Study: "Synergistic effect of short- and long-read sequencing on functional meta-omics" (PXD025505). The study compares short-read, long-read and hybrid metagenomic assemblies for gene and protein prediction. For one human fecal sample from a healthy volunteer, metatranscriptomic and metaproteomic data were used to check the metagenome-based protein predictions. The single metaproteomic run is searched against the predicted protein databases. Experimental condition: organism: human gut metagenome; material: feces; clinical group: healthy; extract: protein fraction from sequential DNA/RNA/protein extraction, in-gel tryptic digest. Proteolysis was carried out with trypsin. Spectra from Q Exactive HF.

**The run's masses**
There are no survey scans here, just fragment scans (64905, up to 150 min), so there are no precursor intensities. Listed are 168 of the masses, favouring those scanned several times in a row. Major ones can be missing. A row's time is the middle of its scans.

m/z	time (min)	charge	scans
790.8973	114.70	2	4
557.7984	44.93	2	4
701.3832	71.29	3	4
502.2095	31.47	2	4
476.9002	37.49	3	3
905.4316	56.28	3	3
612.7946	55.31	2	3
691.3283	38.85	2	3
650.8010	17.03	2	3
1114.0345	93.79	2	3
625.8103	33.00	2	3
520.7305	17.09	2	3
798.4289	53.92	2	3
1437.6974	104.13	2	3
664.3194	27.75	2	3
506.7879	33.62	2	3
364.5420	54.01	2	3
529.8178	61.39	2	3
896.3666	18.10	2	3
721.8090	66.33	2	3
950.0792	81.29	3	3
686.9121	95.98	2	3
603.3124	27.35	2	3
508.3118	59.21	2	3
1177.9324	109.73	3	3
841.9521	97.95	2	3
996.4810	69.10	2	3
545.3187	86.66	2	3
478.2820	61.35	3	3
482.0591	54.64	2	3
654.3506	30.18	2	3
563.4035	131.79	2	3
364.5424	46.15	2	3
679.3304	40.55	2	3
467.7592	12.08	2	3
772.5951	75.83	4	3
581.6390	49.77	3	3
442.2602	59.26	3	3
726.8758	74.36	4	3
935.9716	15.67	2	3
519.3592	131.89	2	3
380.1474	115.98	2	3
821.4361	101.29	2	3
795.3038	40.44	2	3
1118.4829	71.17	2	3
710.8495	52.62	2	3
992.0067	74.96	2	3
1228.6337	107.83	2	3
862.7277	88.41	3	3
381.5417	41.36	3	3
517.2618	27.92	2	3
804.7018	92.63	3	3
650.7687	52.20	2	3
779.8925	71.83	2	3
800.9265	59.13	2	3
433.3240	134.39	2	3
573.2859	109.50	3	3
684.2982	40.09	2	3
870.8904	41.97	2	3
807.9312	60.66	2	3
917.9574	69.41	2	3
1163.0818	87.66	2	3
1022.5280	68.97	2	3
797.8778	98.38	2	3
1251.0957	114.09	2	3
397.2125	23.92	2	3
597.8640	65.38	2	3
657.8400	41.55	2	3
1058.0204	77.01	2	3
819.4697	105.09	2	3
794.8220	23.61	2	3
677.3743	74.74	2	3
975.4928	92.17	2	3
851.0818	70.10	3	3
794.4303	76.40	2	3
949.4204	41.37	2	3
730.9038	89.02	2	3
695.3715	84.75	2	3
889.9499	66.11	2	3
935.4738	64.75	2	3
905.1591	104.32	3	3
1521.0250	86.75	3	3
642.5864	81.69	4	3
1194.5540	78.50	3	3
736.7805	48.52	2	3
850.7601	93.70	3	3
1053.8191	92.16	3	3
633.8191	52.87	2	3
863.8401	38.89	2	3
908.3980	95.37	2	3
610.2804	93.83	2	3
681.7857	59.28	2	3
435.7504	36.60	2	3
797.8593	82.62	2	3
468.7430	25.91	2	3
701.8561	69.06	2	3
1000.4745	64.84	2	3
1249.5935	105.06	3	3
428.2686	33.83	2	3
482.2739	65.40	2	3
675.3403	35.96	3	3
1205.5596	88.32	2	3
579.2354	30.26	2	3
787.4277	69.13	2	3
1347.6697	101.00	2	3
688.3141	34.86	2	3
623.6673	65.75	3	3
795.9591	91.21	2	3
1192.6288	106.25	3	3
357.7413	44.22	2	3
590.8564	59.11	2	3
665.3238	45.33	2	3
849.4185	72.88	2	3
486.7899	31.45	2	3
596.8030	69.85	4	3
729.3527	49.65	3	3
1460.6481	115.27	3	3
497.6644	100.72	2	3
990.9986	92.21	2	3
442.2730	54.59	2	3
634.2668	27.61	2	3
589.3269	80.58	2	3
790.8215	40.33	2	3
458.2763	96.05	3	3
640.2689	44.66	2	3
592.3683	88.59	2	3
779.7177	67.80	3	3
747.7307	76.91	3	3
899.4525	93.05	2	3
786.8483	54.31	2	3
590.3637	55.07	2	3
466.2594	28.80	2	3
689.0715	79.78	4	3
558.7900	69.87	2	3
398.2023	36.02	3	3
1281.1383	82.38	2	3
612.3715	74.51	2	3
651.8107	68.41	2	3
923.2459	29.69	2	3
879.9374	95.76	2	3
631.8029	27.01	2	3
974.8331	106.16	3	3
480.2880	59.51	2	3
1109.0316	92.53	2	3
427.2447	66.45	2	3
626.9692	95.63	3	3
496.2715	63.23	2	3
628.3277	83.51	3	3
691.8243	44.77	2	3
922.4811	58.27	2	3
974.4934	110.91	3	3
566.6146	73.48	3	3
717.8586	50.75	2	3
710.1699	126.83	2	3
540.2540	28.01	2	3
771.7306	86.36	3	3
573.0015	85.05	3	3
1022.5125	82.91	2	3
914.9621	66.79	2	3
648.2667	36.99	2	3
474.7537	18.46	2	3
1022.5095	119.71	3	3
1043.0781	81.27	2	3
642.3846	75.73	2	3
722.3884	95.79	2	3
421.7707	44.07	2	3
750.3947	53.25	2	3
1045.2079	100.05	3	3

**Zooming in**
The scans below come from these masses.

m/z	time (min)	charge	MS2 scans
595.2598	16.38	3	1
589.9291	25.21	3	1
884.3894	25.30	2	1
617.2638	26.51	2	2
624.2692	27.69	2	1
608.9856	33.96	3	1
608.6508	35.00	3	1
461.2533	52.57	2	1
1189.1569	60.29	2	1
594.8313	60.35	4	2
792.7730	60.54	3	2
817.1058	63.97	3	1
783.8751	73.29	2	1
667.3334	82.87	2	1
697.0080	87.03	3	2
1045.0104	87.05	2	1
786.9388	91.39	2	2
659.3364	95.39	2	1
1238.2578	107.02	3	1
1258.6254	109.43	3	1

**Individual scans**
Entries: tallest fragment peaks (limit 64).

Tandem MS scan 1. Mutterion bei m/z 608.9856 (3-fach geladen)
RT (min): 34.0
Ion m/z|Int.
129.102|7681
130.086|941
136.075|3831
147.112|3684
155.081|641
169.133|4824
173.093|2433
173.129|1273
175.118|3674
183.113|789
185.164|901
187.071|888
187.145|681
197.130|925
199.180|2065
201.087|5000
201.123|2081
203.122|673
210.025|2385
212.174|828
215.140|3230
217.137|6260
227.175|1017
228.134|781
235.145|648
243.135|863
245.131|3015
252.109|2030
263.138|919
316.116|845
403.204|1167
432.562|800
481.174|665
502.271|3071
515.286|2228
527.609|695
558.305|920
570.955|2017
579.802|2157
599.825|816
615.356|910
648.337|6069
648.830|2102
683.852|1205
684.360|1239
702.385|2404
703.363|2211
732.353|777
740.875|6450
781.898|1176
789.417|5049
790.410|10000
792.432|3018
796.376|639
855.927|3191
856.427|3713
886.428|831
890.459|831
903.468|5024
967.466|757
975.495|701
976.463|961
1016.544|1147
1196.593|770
Assigned peaks: 175.118: y1; 703.363: y6; 515.286: y9(2+); 579.802: y10(2+); 648.337: y11(2+); 683.852: y12(2+); 740.875: y13(2+); 790.410: y14(2+); 855.927: y15(2+); 570.955: y15(3+); 245.131: b2; 732.353: y13-NH3(2+); 781.898: y14-NH3(2+); 217.137: a2; 856.427: y15(2+)+i
Potential peptides:
- IMVNAHEAVRPTGIC(+57.02)R picked at isotope +1 (prob. 0.98)

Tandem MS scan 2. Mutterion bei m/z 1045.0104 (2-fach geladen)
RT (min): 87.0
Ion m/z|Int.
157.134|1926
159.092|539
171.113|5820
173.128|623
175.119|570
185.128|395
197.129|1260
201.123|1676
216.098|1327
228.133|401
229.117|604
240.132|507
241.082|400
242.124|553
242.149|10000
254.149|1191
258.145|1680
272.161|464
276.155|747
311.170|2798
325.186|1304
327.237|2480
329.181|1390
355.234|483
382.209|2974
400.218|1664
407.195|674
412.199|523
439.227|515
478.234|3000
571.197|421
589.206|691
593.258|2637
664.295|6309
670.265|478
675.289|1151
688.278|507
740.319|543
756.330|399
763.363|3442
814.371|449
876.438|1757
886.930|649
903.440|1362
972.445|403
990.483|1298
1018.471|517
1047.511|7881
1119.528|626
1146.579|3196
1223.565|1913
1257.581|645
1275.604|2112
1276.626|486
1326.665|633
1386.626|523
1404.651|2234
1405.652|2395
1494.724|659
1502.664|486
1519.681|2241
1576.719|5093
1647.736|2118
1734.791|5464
Assigned peaks: 276.155: y2; 407.195: y3; 478.234: y4; 593.258: y5; 664.295: y6; 763.363: y7; 876.438: y8; 990.483: y9; 1047.511: y10; 1146.579: y11; 1275.604: y12; 1404.651: y13; 1519.681: y14; 1576.719: y15; 1647.736: y16; 1734.791: y17; 171.113: b2; 242.149: b3; 355.234: b4; 1326.665: b14; 258.145: y2-H2O; 1502.664: y14-NH3; 327.237: a4; 157.134: int. AI-CO; 173.128: int. IS-CO; 185.128: int. AI; 201.123: int. IS; 216.098: int. SAG; 228.133: int. NL; 229.117: int. EV; 254.149: int. AIS-H2O; 272.161: int. AIS; 329.181: int. ISAG; 1405.652: y13+i
Potential peptides:
- VAAISAGDEEVGNLVADAMEK (prob. 0.99)

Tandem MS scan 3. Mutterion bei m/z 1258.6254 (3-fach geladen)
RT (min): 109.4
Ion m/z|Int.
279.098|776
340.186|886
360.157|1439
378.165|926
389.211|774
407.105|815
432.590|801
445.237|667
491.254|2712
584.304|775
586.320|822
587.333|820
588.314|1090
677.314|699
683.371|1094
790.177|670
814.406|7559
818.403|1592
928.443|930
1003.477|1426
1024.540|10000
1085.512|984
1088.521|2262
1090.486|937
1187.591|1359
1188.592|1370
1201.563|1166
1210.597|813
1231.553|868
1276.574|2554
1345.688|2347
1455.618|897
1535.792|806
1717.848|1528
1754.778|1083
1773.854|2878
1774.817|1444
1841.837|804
Assigned peaks: 389.211: y3; 588.314: y5; 814.406: y7; 1024.540: y9; 1187.591: y10; 1345.688: y12; 378.165: b3; 360.157: b3-H2O; 340.186: int. LPE; 584.304: int. PEPFL; 683.371: int. PEPFLV; 1188.592: y10+i
Potential peptides:
- ETFMLPEPFLVLATQN(+0.98)PIEQEGTYPLPEAQVDR (prob. 0.30)
- ETFMLPEPFLVLATQNPIEQEGTYPLPEAQVDR picked at isotope +1 (prob. 0.15)
- ETFMLPEPFLVLATQ(+0.98)NPIEQEGTYPLPEAQVDR (prob. 0.10)
- ETFMLPEPFLVLATQNPIEQ(+0.98)EGTYPLPEAQVDR (prob. 0.10)
Either deamidation, or the instrument picked a heavier isotope.

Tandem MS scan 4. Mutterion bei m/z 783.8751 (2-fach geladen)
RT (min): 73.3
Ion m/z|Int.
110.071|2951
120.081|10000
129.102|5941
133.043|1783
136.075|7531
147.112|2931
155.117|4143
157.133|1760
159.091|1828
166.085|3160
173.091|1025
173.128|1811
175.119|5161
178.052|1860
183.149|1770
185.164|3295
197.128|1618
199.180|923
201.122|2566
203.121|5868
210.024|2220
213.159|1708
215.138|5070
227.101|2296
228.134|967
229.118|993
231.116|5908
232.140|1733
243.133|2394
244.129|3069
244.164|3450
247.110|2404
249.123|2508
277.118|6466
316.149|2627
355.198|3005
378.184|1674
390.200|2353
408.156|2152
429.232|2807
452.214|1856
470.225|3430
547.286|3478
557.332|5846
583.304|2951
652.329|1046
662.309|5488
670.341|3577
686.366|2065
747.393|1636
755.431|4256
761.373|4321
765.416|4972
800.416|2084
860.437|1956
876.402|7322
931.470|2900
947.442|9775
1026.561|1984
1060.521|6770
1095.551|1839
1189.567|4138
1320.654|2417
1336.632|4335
Assigned peaks: 175.119: y1; 547.286: y5; 662.309: y6; 761.373: y7; 876.402: y8; 947.442: y9; 1060.521: y10; 1189.567: y11; 1336.632: y12; 231.116: b2; 378.184: b3; 203.121: a2; 244.129: int. ATA; 390.200: int. FEL; 408.156: int. MFE; 120.081: Imm-F
Potential peptides:
- VMFELADVDEATAR (prob. 0.99)

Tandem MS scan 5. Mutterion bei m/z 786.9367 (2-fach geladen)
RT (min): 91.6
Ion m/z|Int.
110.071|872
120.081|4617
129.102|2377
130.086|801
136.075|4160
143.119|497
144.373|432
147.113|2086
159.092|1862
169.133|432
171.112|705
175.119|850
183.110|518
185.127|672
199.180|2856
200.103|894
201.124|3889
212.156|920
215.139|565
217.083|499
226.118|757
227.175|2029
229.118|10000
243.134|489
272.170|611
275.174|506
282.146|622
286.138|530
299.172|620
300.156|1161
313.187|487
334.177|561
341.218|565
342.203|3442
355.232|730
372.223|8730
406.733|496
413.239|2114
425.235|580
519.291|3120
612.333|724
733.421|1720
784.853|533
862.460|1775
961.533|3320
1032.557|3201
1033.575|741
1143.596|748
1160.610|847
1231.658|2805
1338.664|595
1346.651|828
Assigned peaks: 147.113: y1; 275.174: y3; 372.223: y4; 519.291: y5; 733.421: y7; 862.460: y8; 961.533: y9; 1231.658: y12; 229.118: b2; 342.203: b3; 413.239: b4; 612.333: b6; 129.102: y1-H2O; 130.086: y1-NH3; 1143.596: y11-NH3; 201.124: a2; 143.119: int. AV-CO; 171.112: int. AV; 185.127: int. IA; 200.103: int. AQ; 215.139: int. TL; 226.118: int. PGA; 243.134: int. EI; 282.146: int. AVE-H2O; 299.172: int. QAV; 300.156: int. AVE; 313.187: int. IAQ; 120.081: Imm-F
Potential peptides:
- VEIAQAVETLFPGAK (prob. 0.99)

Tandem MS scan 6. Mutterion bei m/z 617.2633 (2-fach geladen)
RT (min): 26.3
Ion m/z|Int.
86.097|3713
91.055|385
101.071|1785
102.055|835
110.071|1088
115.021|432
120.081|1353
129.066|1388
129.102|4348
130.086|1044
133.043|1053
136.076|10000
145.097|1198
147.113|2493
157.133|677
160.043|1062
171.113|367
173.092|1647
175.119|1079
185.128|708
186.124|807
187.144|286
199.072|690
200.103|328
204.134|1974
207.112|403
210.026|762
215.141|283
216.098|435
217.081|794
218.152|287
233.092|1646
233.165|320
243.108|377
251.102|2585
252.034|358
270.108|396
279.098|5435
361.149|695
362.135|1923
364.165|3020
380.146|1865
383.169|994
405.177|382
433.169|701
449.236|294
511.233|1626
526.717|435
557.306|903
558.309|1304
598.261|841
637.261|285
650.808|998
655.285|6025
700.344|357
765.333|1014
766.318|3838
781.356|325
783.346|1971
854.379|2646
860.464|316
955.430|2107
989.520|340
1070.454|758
Assigned peaks: 147.113: y1; 204.134: y2; 364.165: y3; 511.233: y4; 598.261: y5; 655.285: y6; 783.346: y7; 854.379: y8; 955.430: y9; 1070.454: y10; 279.098: b2; 380.146: b3; 129.102: y1-H2O; 130.086: y1-NH3; 186.124: y2-H2O; 765.333: y7-H2O; 766.318: y7-NH3; 383.169: y7-H2O(2+); 362.135: b3-H2O; 433.169: b4-H2O; 251.102: a2; 145.097: int. TA-CO; 173.092: int. TA; 199.072: int. DT-H2O; 200.103: int. AQ; 217.081: int. DT; 101.071: Imm-Q; 120.081: Imm-F; 133.043: Imm-C(cam); 136.076: Imm-Y
Potential peptides:
- YDTAQGSFC(+57.02)GK (prob. 0.99)

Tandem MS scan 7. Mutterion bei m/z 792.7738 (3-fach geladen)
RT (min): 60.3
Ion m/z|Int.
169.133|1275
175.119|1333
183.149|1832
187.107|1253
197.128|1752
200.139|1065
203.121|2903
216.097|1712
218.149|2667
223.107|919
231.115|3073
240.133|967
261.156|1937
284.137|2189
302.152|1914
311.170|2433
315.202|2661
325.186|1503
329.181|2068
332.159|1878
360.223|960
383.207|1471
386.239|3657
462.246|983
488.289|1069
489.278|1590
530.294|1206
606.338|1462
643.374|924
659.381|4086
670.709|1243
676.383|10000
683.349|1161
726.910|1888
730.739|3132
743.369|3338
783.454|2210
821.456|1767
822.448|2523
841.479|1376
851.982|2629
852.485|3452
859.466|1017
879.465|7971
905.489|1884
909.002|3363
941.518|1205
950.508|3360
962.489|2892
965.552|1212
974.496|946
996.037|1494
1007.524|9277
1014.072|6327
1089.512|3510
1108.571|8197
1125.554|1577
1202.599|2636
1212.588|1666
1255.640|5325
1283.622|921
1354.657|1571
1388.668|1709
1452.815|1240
Assigned peaks: 218.149: y2; 386.239: y4; 841.479: y9; 1452.815: y14; 726.910: y14(2+); 783.454: y15(2+); 851.982: y16(2+); 909.002: y17(2+); 965.552: y18(2+); 1014.072: y19(2+); 676.383: y19(3+); 730.739: y20(3+); 187.107: b2; 996.037: b18(2+); 200.139: y2-H2O; 332.159: b3-H2O; 852.485: y16(2+)+i
Potential peptides:
- VSYPINHIENIVRPISSAPAAK (prob. 0.90)

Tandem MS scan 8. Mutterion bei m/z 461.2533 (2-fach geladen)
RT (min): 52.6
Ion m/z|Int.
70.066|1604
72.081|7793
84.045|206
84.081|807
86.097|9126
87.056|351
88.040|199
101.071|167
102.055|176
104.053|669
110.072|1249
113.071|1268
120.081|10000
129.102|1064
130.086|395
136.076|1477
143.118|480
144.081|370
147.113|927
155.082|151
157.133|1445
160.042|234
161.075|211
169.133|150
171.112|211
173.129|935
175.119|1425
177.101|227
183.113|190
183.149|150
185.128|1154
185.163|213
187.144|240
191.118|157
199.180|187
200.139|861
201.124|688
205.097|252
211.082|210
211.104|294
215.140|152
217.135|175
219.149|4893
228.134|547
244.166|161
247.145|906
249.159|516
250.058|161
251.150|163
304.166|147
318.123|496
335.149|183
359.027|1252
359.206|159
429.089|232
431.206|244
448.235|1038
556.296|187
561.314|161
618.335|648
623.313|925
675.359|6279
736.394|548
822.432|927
Assigned peaks: 175.119: y1; 335.149: y2; 448.235: y3; 561.314: y4; 618.335: y5; 675.359: y6; 822.432: y7; 247.145: b2; 304.166: b3; 318.123: y2-NH3; 431.206: y3-NH3; 219.149: a2; 143.118: int. GI-CO; 171.112: int. GI; 177.101: int. FG-CO; 205.097: int. FG; 228.134: int. GGI; 72.081: Imm-V; 86.097: Imm-L/I; 120.081: Imm-F
Potential peptides:
- VFGGILC(+57.02)R (prob. 0.99)

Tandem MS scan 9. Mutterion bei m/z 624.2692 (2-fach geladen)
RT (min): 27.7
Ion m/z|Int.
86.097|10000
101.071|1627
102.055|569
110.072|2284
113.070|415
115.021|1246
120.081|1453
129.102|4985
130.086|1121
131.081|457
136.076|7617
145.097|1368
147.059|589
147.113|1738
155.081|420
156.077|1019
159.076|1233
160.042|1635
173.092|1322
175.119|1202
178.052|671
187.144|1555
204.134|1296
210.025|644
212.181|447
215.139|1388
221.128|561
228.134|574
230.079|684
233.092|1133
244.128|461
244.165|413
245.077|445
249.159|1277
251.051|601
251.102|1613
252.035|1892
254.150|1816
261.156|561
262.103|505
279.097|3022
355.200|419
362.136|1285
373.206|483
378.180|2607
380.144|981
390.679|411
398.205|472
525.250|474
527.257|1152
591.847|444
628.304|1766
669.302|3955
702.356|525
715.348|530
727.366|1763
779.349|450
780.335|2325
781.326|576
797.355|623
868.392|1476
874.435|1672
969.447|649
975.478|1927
Relative to scan 6, this peptide measures about 14.01 Da heavier. Shared peaks include that scan's b2, b3, y1 and y2. Shifted by that mass: scan 6's y3 to 378.180, y4 to 525.250, y6 to 669.302, y7 to 797.355, y8 to 868.392.
Assigned peaks: 147.113: y1; 204.134: y2; 378.180: y3; 525.250: y4; 669.302: y6; 797.355: y7; 868.392: y8; 969.447: y9; 279.097: b2; 380.144: b3; 129.102: y1-H2O; 130.086: y1-NH3; 779.349: y7-H2O; 780.335: y7-NH3; 362.136: b3-H2O; 251.102: a2; 101.071: Imm-Q; 120.081: Imm-F; 136.076: Imm-Y
Potential peptides:
- YDTAQGSFC(+71.04)GK (prob. 0.90)

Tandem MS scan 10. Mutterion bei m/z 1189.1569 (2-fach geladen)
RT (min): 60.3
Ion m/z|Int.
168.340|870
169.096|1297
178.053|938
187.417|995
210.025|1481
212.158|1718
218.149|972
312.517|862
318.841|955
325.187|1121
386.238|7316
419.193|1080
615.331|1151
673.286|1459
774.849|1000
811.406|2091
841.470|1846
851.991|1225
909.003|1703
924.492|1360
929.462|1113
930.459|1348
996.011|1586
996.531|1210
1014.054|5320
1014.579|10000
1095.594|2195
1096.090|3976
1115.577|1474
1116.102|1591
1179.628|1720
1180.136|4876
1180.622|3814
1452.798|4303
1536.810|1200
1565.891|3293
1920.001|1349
Assigned peaks: 218.149: y2; 386.238: y4; 841.470: y9; 1452.798: y14; 1565.891: y15; 851.991: y16(2+); 909.003: y17(2+); 1014.054: y19(2+); 1095.594: y20(2+); 811.406: b7; 924.492: b8; 1920.001: b17; 1115.577: b21(2+); 169.096: b2-H2O; 1179.628: p-H2O(2+); 1180.136: p-NH3(2+); 325.187: int. PIN; 1096.090: y20(2+)+i
Potential peptides:
- VSYPINHIENIVRPISSAPAAK picked at isotope +1 (prob. 0.90)

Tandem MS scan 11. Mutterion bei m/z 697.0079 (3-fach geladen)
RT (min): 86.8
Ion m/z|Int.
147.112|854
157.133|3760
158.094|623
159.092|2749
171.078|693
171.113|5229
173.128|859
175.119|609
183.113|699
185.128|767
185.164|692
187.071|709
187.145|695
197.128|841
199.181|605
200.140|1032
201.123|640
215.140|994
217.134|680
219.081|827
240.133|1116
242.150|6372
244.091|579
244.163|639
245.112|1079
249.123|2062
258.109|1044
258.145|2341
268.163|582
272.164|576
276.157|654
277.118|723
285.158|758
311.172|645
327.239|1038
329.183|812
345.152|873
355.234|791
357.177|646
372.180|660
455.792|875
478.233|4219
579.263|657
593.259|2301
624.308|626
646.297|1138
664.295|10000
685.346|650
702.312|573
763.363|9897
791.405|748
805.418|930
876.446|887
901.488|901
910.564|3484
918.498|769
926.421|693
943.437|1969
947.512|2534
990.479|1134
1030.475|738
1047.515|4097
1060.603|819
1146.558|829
Same neutral mass as scan 2, at another charge and at about the same time. Recurring here: that scan's b4, y2, y4, y5, y6, y7, y8 and y10.
Assigned peaks: 147.112: y1; 276.157: y2; 478.233: y4; 593.259: y5; 664.295: y6; 763.363: y7; 876.446: y8; 1047.515: y10; 171.113: b2; 242.150: b3; 355.234: b4; 685.346: b8; 943.437: b10; 258.145: y2-H2O; 1030.475: y10-NH3; 327.239: a4; 157.133: int. AI-CO; 173.128: int. IS-CO; 183.113: int. IS-H2O; 185.128: int. AI; 187.071: int. AD; 201.123: int. IS; 244.091: int. AGD; 258.109: int. ADA; 285.158: int. GNL; 329.183: int. ISAG; 357.177: int. VADA
Potential peptides:
- VAAISAGDEEVGNLVADAMEK (prob. 0.99)

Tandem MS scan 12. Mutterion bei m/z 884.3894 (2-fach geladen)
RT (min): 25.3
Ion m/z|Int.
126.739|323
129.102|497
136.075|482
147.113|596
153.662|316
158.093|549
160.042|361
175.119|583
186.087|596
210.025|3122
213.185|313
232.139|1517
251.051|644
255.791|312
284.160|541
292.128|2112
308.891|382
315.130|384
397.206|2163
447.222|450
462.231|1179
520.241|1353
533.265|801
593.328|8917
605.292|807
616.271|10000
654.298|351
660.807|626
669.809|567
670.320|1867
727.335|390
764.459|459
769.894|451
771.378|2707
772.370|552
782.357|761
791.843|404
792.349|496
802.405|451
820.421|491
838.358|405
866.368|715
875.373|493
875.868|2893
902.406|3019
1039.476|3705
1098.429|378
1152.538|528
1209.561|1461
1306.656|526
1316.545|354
Assigned peaks: 175.119: y1; 232.139: y2; 462.231: y4; 533.265: y5; 670.320: y6; 771.378: y7; 902.406: y8; 1039.476: y9; 520.241: y9(2+); 1152.538: y10; 1209.561: y11; 605.292: y11(2+); 669.809: y12(2+); 727.335: y13(2+); 791.843: y14(2+); 186.087: b2; 315.130: b3; 866.368: b8; 660.807: y12-H2O(2+); 158.093: a2; 875.373: p-H2O(2+); 875.868: p-NH3(2+); 792.349: y14(2+)+i
Potential peptides:
- NAEDEGLHMTHATEGR (prob. 0.99)

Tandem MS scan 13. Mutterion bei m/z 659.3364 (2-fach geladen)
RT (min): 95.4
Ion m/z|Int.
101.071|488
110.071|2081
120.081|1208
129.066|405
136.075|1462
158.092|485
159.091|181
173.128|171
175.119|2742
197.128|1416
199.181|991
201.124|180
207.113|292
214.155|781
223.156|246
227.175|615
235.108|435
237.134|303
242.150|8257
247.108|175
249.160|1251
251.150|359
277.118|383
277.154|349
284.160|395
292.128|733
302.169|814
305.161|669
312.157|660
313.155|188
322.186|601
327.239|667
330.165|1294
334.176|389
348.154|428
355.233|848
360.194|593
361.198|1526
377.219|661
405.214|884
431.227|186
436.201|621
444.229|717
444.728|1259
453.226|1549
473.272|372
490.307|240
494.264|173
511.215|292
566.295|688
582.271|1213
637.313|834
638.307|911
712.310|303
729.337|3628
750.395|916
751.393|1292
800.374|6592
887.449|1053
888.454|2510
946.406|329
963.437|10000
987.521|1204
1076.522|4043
Assigned peaks: 175.119: y1; 322.186: y2; 453.226: y3; 582.271: y4; 729.337: y5; 800.374: y6; 963.437: y7; 1076.522: y8; 129.066: b2; 242.150: b3; 355.233: b4; 158.092: y1-NH3; 305.161: y2-NH3; 436.201: y3-NH3; 712.310: y5-NH3; 946.406: y7-NH3; 101.071: a2; 214.155: a3; 327.239: a4; 199.181: int. IL-CO; 207.113: int. YA-CO; 227.175: int. IL; 235.108: int. YA; 249.160: int. LY-CO; 277.118: int. FE; 277.154: int. LY; 348.154: int. AFE; 511.215: int. YAFE; 120.081: Imm-F; 136.075: Imm-Y
Potential peptides:
- GAILYAFEMFR (prob. 0.99)

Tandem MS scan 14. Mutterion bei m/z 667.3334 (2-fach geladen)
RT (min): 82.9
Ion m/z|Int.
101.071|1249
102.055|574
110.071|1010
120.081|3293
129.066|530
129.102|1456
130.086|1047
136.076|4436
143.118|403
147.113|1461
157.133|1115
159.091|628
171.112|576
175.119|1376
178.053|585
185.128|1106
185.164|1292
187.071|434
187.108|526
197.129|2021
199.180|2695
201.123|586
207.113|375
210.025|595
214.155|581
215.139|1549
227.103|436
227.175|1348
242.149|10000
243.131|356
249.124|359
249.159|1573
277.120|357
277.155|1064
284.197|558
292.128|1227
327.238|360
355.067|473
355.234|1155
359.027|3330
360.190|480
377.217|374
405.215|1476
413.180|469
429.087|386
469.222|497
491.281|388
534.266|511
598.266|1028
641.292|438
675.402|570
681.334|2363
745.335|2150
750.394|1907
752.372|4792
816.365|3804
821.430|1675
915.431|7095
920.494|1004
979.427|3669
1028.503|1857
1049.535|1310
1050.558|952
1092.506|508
Compared with scan 13, this peptide measures about 15.99 Da heavier. Recurring here: that scan's b2, b3, b4 and y1. Shifted by that mass: that scan's y3 to 469.222, y4 to 598.266, y5 to 745.335, y6 to 816.365, y7 to 979.427.
Assigned peaks: 175.119: y1; 469.222: y3; 598.266: y4; 745.335: y5; 816.365: y6; 979.427: y7; 1092.506: y8; 129.066: b2; 242.149: b3; 355.234: b4; 534.266: y4-CH4SO; 681.334: y5-CH4SO; 752.372: y6-CH4SO; 915.431: y7-CH4SO; 101.071: a2; 214.155: a3; 327.238: a4; 102.055: Imm-E; 120.081: Imm-F; 136.076: Imm-Y
Potential peptides:
- GAILYAFEM(+15.99)FR (prob. 0.99)

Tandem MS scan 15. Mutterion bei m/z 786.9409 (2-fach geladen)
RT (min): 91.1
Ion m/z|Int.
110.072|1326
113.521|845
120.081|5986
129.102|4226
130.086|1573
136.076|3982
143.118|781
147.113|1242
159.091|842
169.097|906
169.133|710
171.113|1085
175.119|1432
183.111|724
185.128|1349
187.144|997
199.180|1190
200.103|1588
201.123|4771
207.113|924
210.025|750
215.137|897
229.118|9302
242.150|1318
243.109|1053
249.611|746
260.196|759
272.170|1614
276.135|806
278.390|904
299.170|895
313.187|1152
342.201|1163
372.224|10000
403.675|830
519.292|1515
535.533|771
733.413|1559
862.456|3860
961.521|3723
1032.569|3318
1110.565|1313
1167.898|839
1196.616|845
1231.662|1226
The same precursor as scan 5. The peaks in common include that scan's b3, y1, y4, y5, y7, y8, y9 and y12.
Assigned peaks: 147.113: y1; 372.224: y4; 519.292: y5; 733.413: y7; 862.456: y8; 961.521: y9; 1032.569: y10; 1231.662: y12; 229.118: b2; 342.201: b3; 129.102: y1-H2O; 130.086: y1-NH3; 201.123: a2; 143.118: int. AV-CO; 171.113: int. AV; 185.128: int. IA; 187.144: int. TL-CO; 200.103: int. AQ; 215.137: int. TL; 299.170: int. QAV; 313.187: int. IAQ; 120.081: Imm-F
Potential peptides:
- VEIAQAVETLFPGAK (prob. 0.90)

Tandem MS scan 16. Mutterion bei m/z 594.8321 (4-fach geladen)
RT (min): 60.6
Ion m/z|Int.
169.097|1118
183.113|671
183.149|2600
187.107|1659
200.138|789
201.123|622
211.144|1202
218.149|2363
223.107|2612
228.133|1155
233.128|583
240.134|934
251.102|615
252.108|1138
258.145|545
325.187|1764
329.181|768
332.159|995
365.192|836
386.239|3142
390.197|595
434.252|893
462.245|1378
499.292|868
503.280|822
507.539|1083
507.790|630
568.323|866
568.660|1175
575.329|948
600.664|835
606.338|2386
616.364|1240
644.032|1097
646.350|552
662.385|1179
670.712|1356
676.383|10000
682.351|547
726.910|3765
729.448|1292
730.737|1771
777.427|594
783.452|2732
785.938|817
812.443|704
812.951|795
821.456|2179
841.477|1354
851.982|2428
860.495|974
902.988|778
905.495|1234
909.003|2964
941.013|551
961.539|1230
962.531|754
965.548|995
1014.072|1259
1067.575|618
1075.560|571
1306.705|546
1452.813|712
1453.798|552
The same neutral mass as scan 7, in a different charge state and at about the same time. Recurring here: that scan's y14(2+), y15(2+), y16(2+), y17(2+), y18(2+), y19(2+), y19(3+) and y20(3+).
Assigned peaks: 218.149: y2; 386.239: y4; 841.477: y9; 499.292: y10(2+); 662.385: y13(2+); 1452.813: y14; 726.910: y14(2+); 783.452: y15(2+); 851.982: y16(2+); 568.323: y16(3+); 909.003: y17(2+); 606.338: y17(3+); 965.548: y18(2+); 644.032: y18(3+); 1014.072: y19(2+); 676.383: y19(3+); 507.539: y19(4+); 730.737: y20(3+); 187.107: b2; 200.138: y2-H2O; 201.123: y2-NH3; 169.097: b2-H2O; 332.159: b3-H2O; 183.149: int. PI-CO; 211.144: int. PI; 223.107: int. SY-CO; 228.133: int. IN; 240.134: int. APA; 251.102: int. SY; 252.108: int. NH; 325.187: int. PIN; 365.192: int. INH; 462.245: int. PINH; 575.329: int. PINHI; 507.790: y19(4+)+i; 568.660: y16(3+)+i
Potential peptides:
- VSYPINHIENIVRPISSAPAAK (prob. 0.99)

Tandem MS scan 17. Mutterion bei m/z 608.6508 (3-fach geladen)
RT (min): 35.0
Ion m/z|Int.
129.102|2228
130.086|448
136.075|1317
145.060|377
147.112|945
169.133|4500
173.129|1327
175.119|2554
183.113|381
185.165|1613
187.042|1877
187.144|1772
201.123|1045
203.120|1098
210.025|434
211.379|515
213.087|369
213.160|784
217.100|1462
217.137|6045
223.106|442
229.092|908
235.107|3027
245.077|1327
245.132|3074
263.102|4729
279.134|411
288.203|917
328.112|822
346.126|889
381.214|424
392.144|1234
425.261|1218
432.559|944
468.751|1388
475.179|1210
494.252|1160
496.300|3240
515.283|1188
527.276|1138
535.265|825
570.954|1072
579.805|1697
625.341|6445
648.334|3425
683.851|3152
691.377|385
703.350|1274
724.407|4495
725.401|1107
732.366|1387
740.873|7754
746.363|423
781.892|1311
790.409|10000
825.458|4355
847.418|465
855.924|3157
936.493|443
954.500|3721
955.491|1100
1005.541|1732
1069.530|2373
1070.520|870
Assigned peaks: 175.119: y1; 703.350: y6; 515.283: y9(2+); 579.805: y10(2+); 648.334: y11(2+); 683.851: y12(2+); 740.873: y13(2+); 494.252: y13(3+); 790.409: y14(2+); 527.276: y14(3+); 855.924: y15(2+); 570.954: y15(3+); 245.132: b2; 732.366: y13-NH3(2+); 781.892: y14-NH3(2+); 847.418: y15-NH3(2+); 217.137: a2
Potential peptides:
- IMVNAHEAVRPTGIC(+57.02)R (prob. 0.50)
- IMVNAHEAVRPTGLC(+57.02)R (prob. 0.50)
The sequence fits with Ile and with Leu.

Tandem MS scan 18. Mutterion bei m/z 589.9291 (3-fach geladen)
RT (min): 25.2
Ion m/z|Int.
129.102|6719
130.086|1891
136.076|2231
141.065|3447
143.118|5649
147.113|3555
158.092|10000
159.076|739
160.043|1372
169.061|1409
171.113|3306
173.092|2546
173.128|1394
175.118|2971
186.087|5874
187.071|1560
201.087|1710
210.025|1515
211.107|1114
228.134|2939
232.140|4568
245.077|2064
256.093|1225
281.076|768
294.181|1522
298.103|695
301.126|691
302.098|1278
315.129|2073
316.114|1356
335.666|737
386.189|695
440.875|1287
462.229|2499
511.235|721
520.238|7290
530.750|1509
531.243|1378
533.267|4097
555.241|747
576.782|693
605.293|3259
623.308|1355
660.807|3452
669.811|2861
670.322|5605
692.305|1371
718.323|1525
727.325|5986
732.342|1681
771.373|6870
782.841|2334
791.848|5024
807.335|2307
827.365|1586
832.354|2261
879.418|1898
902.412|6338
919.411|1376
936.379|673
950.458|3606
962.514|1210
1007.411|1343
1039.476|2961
The same neutral mass as scan 12, at another charge and at about the same time. The peaks in common include scan 12's y7, y8, y9, y9(2+), y11(2+), y12(2+), y13(2+) and y14(2+).
Assigned peaks: 175.118: y1; 232.140: y2; 462.229: y4; 533.267: y5; 670.322: y6; 335.666: y6(2+); 771.373: y7; 386.189: y7(2+); 902.412: y8; 1039.476: y9; 520.238: y9(2+); 576.782: y10(2+); 605.293: y11(2+); 669.811: y12(2+); 727.325: y13(2+); 791.848: y14(2+); 827.365: y15(2+); 186.087: b2; 315.129: b3; 511.235: y9-H2O(2+); 660.807: y12-H2O(2+); 718.323: y13-H2O(2+); 782.841: y14-H2O(2+); 169.061: b2-NH3; 298.103: b3-NH3; 158.092: a2; 159.076: int. EG-CO; 173.092: int. AT; 187.071: int. EG; 201.087: int. AE; 245.077: int. ED; 302.098: int. DEG; 316.114: int. AED
Potential peptides:
- NAEDEGLHMTHATEGR (prob. 0.99)
Likely also present: GLAEDATDEEK/2 at m/z 589.26, with 147.113: y1; 171.113: b2; 692.305: y6; 807.335: y7; 936.379: y8; 1007.411: y9

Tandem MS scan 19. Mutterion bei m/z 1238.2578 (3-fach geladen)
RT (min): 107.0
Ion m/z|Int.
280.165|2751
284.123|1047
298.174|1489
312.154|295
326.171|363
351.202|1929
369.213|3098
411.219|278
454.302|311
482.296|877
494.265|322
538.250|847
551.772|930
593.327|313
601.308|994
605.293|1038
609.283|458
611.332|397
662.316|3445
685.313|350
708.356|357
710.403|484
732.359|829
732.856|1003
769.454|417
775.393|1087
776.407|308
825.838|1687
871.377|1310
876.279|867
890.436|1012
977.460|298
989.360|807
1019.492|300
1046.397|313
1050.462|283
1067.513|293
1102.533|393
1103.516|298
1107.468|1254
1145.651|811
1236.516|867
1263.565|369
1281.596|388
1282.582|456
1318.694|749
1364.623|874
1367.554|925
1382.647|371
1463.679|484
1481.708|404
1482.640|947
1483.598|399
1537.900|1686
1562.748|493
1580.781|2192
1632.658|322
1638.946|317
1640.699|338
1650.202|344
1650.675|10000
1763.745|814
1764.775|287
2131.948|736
Assigned peaks: 605.293: y5; 662.316: y6; 775.393: y7; 890.436: y8; 1050.462: y9; 1107.468: y10; 1236.516: y11; 1367.554: y12; 1650.675: y15; 825.838: y15(2+); 1763.745: y16; 2131.948: y20; 685.313: b6; 871.377: b8; 1067.513: b10; 1281.596: b12; 1382.647: b13; 1481.708: b14; 1580.781: b15; 1632.658: y15-H2O; 1263.565: b12-H2O; 1364.623: b13-H2O; 1463.679: b14-H2O; 1562.748: b15-H2O; 280.165: int. PVT-H2O; 284.123: int. DAP; 298.174: int. PVT; 312.154: int. PVD; 326.171: int. DPI; 369.213: int. PVTA; 411.219: int. PVDV; 482.296: int. PVTAI; 538.250: int. PDPID; 593.327: int. PIDAPV; 609.283: int. PDPIDA; 611.332: int. PVDVTV
Potential peptides:
- DFPDPIDAPVDVTVVPVTAIPADMEGC(+57.02)DIGPETMK picked at isotope +1 (prob. 0.99)

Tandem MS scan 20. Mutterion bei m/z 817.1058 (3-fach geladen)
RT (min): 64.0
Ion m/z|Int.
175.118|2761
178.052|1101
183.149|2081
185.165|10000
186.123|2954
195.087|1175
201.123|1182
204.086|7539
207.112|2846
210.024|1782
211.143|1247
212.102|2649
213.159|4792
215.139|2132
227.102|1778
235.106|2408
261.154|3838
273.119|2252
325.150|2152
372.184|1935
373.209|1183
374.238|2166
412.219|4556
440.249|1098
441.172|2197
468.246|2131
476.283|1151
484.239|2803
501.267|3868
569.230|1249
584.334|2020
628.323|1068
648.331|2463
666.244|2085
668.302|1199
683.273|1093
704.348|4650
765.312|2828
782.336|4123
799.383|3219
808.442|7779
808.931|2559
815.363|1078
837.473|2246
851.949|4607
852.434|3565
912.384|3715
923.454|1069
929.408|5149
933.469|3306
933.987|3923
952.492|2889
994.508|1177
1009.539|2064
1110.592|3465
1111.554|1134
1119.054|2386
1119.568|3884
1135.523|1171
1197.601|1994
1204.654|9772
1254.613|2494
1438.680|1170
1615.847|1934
Assigned peaks: 261.154: y2; 374.238: y3; 808.442: y7; 994.508: y9; 1204.654: y11; 1615.847: y15; 851.949: y16(2+); 933.469: y17(2+); 1119.054: y21(2+); 213.159: b2; 584.334: b6; 468.246: b5-NH3; 185.165: a2; 273.119: int. TGN; 372.184: int. TGNV
Potential peptides:
- VLTGNVYSPEGKPLADGYTIINK (prob. 0.90)

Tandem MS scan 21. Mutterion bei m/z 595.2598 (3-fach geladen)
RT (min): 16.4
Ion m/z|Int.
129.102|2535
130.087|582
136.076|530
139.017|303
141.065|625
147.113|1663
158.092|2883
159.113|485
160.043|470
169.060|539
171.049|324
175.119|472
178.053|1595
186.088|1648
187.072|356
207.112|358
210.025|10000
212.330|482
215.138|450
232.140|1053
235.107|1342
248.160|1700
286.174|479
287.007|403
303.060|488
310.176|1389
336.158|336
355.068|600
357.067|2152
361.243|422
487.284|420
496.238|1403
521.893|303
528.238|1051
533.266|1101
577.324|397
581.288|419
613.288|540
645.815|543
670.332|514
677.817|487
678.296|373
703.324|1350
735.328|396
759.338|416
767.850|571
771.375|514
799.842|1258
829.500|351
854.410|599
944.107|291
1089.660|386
Compared with scan 18, the neutral mass is about 15.99 Da heavier. The peaks in common include scan 18's b2, y1, y2, y5, y6 and y7. Shifted by that mass, divided by the ion's charge: that scan's y9(2+) to 528.238, y11(2+) to 613.288, y12(2+) to 677.817, y13(2+) to 735.328, y14(2+) to 799.842.
Assigned peaks: 175.119: y1; 232.140: y2; 533.266: y5; 670.332: y6; 771.375: y7; 528.238: y9(2+); 613.288: y11(2+); 677.817: y12(2+); 735.328: y13(2+); 799.842: y14(2+); 186.088: b2; 854.410: y8-CH4SO; 496.238: y9-CH4SO(2+); 581.288: y11-CH4SO(2+); 645.815: y12-CH4SO(2+); 703.324: y13-CH4SO(2+); 767.850: y14-CH4SO(2+); 169.060: b2-NH3; 158.092: a2
Potential peptides:
- NAEDEGLHM(+15.99)THATEGR (prob. 0.99)

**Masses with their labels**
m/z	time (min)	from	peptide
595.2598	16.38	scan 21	NAEDEGLHM(+15.99)THATEGR
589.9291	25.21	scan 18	NAEDEGLHMTHATEGR
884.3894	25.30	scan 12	NAEDEGLHMTHATEGR
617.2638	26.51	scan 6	YDTAQGSFC(+57.02)GK
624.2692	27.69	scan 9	YDTAQGSFC(+71.04)GK
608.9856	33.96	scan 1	IMVNAHEAVRPTGIC(+57.02)R picked at isotope +1
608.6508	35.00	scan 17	IMVNAHEAVRPTGIC(+57.02)R (I or L uncertain)
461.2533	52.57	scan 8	VFGGILC(+57.02)R
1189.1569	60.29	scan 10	VSYPINHIENIVRPISSAPAAK picked at isotope +1
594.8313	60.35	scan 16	VSYPINHIENIVRPISSAPAAK
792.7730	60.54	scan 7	VSYPINHIENIVRPISSAPAAK
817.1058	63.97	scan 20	VLTGNVYSPEGKPLADGYTIINK
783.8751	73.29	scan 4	VMFELADVDEATAR
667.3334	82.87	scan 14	GAILYAFEM(+15.99)FR
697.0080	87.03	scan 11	VAAISAGDEEVGNLVADAMEK
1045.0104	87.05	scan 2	VAAISAGDEEVGNLVADAMEK
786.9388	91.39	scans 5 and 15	VEIAQAVETLFPGAK
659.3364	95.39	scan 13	GAILYAFEMFR
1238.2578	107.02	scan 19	DFPDPIDAPVDVTVVPVTAIPADMEGC(+57.02)DIGPETMK picked at isotope +1
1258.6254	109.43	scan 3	ETFMLPEPFLVLATQN(+0.98)PIEQEGTYPLPEAQVDR (only a guess)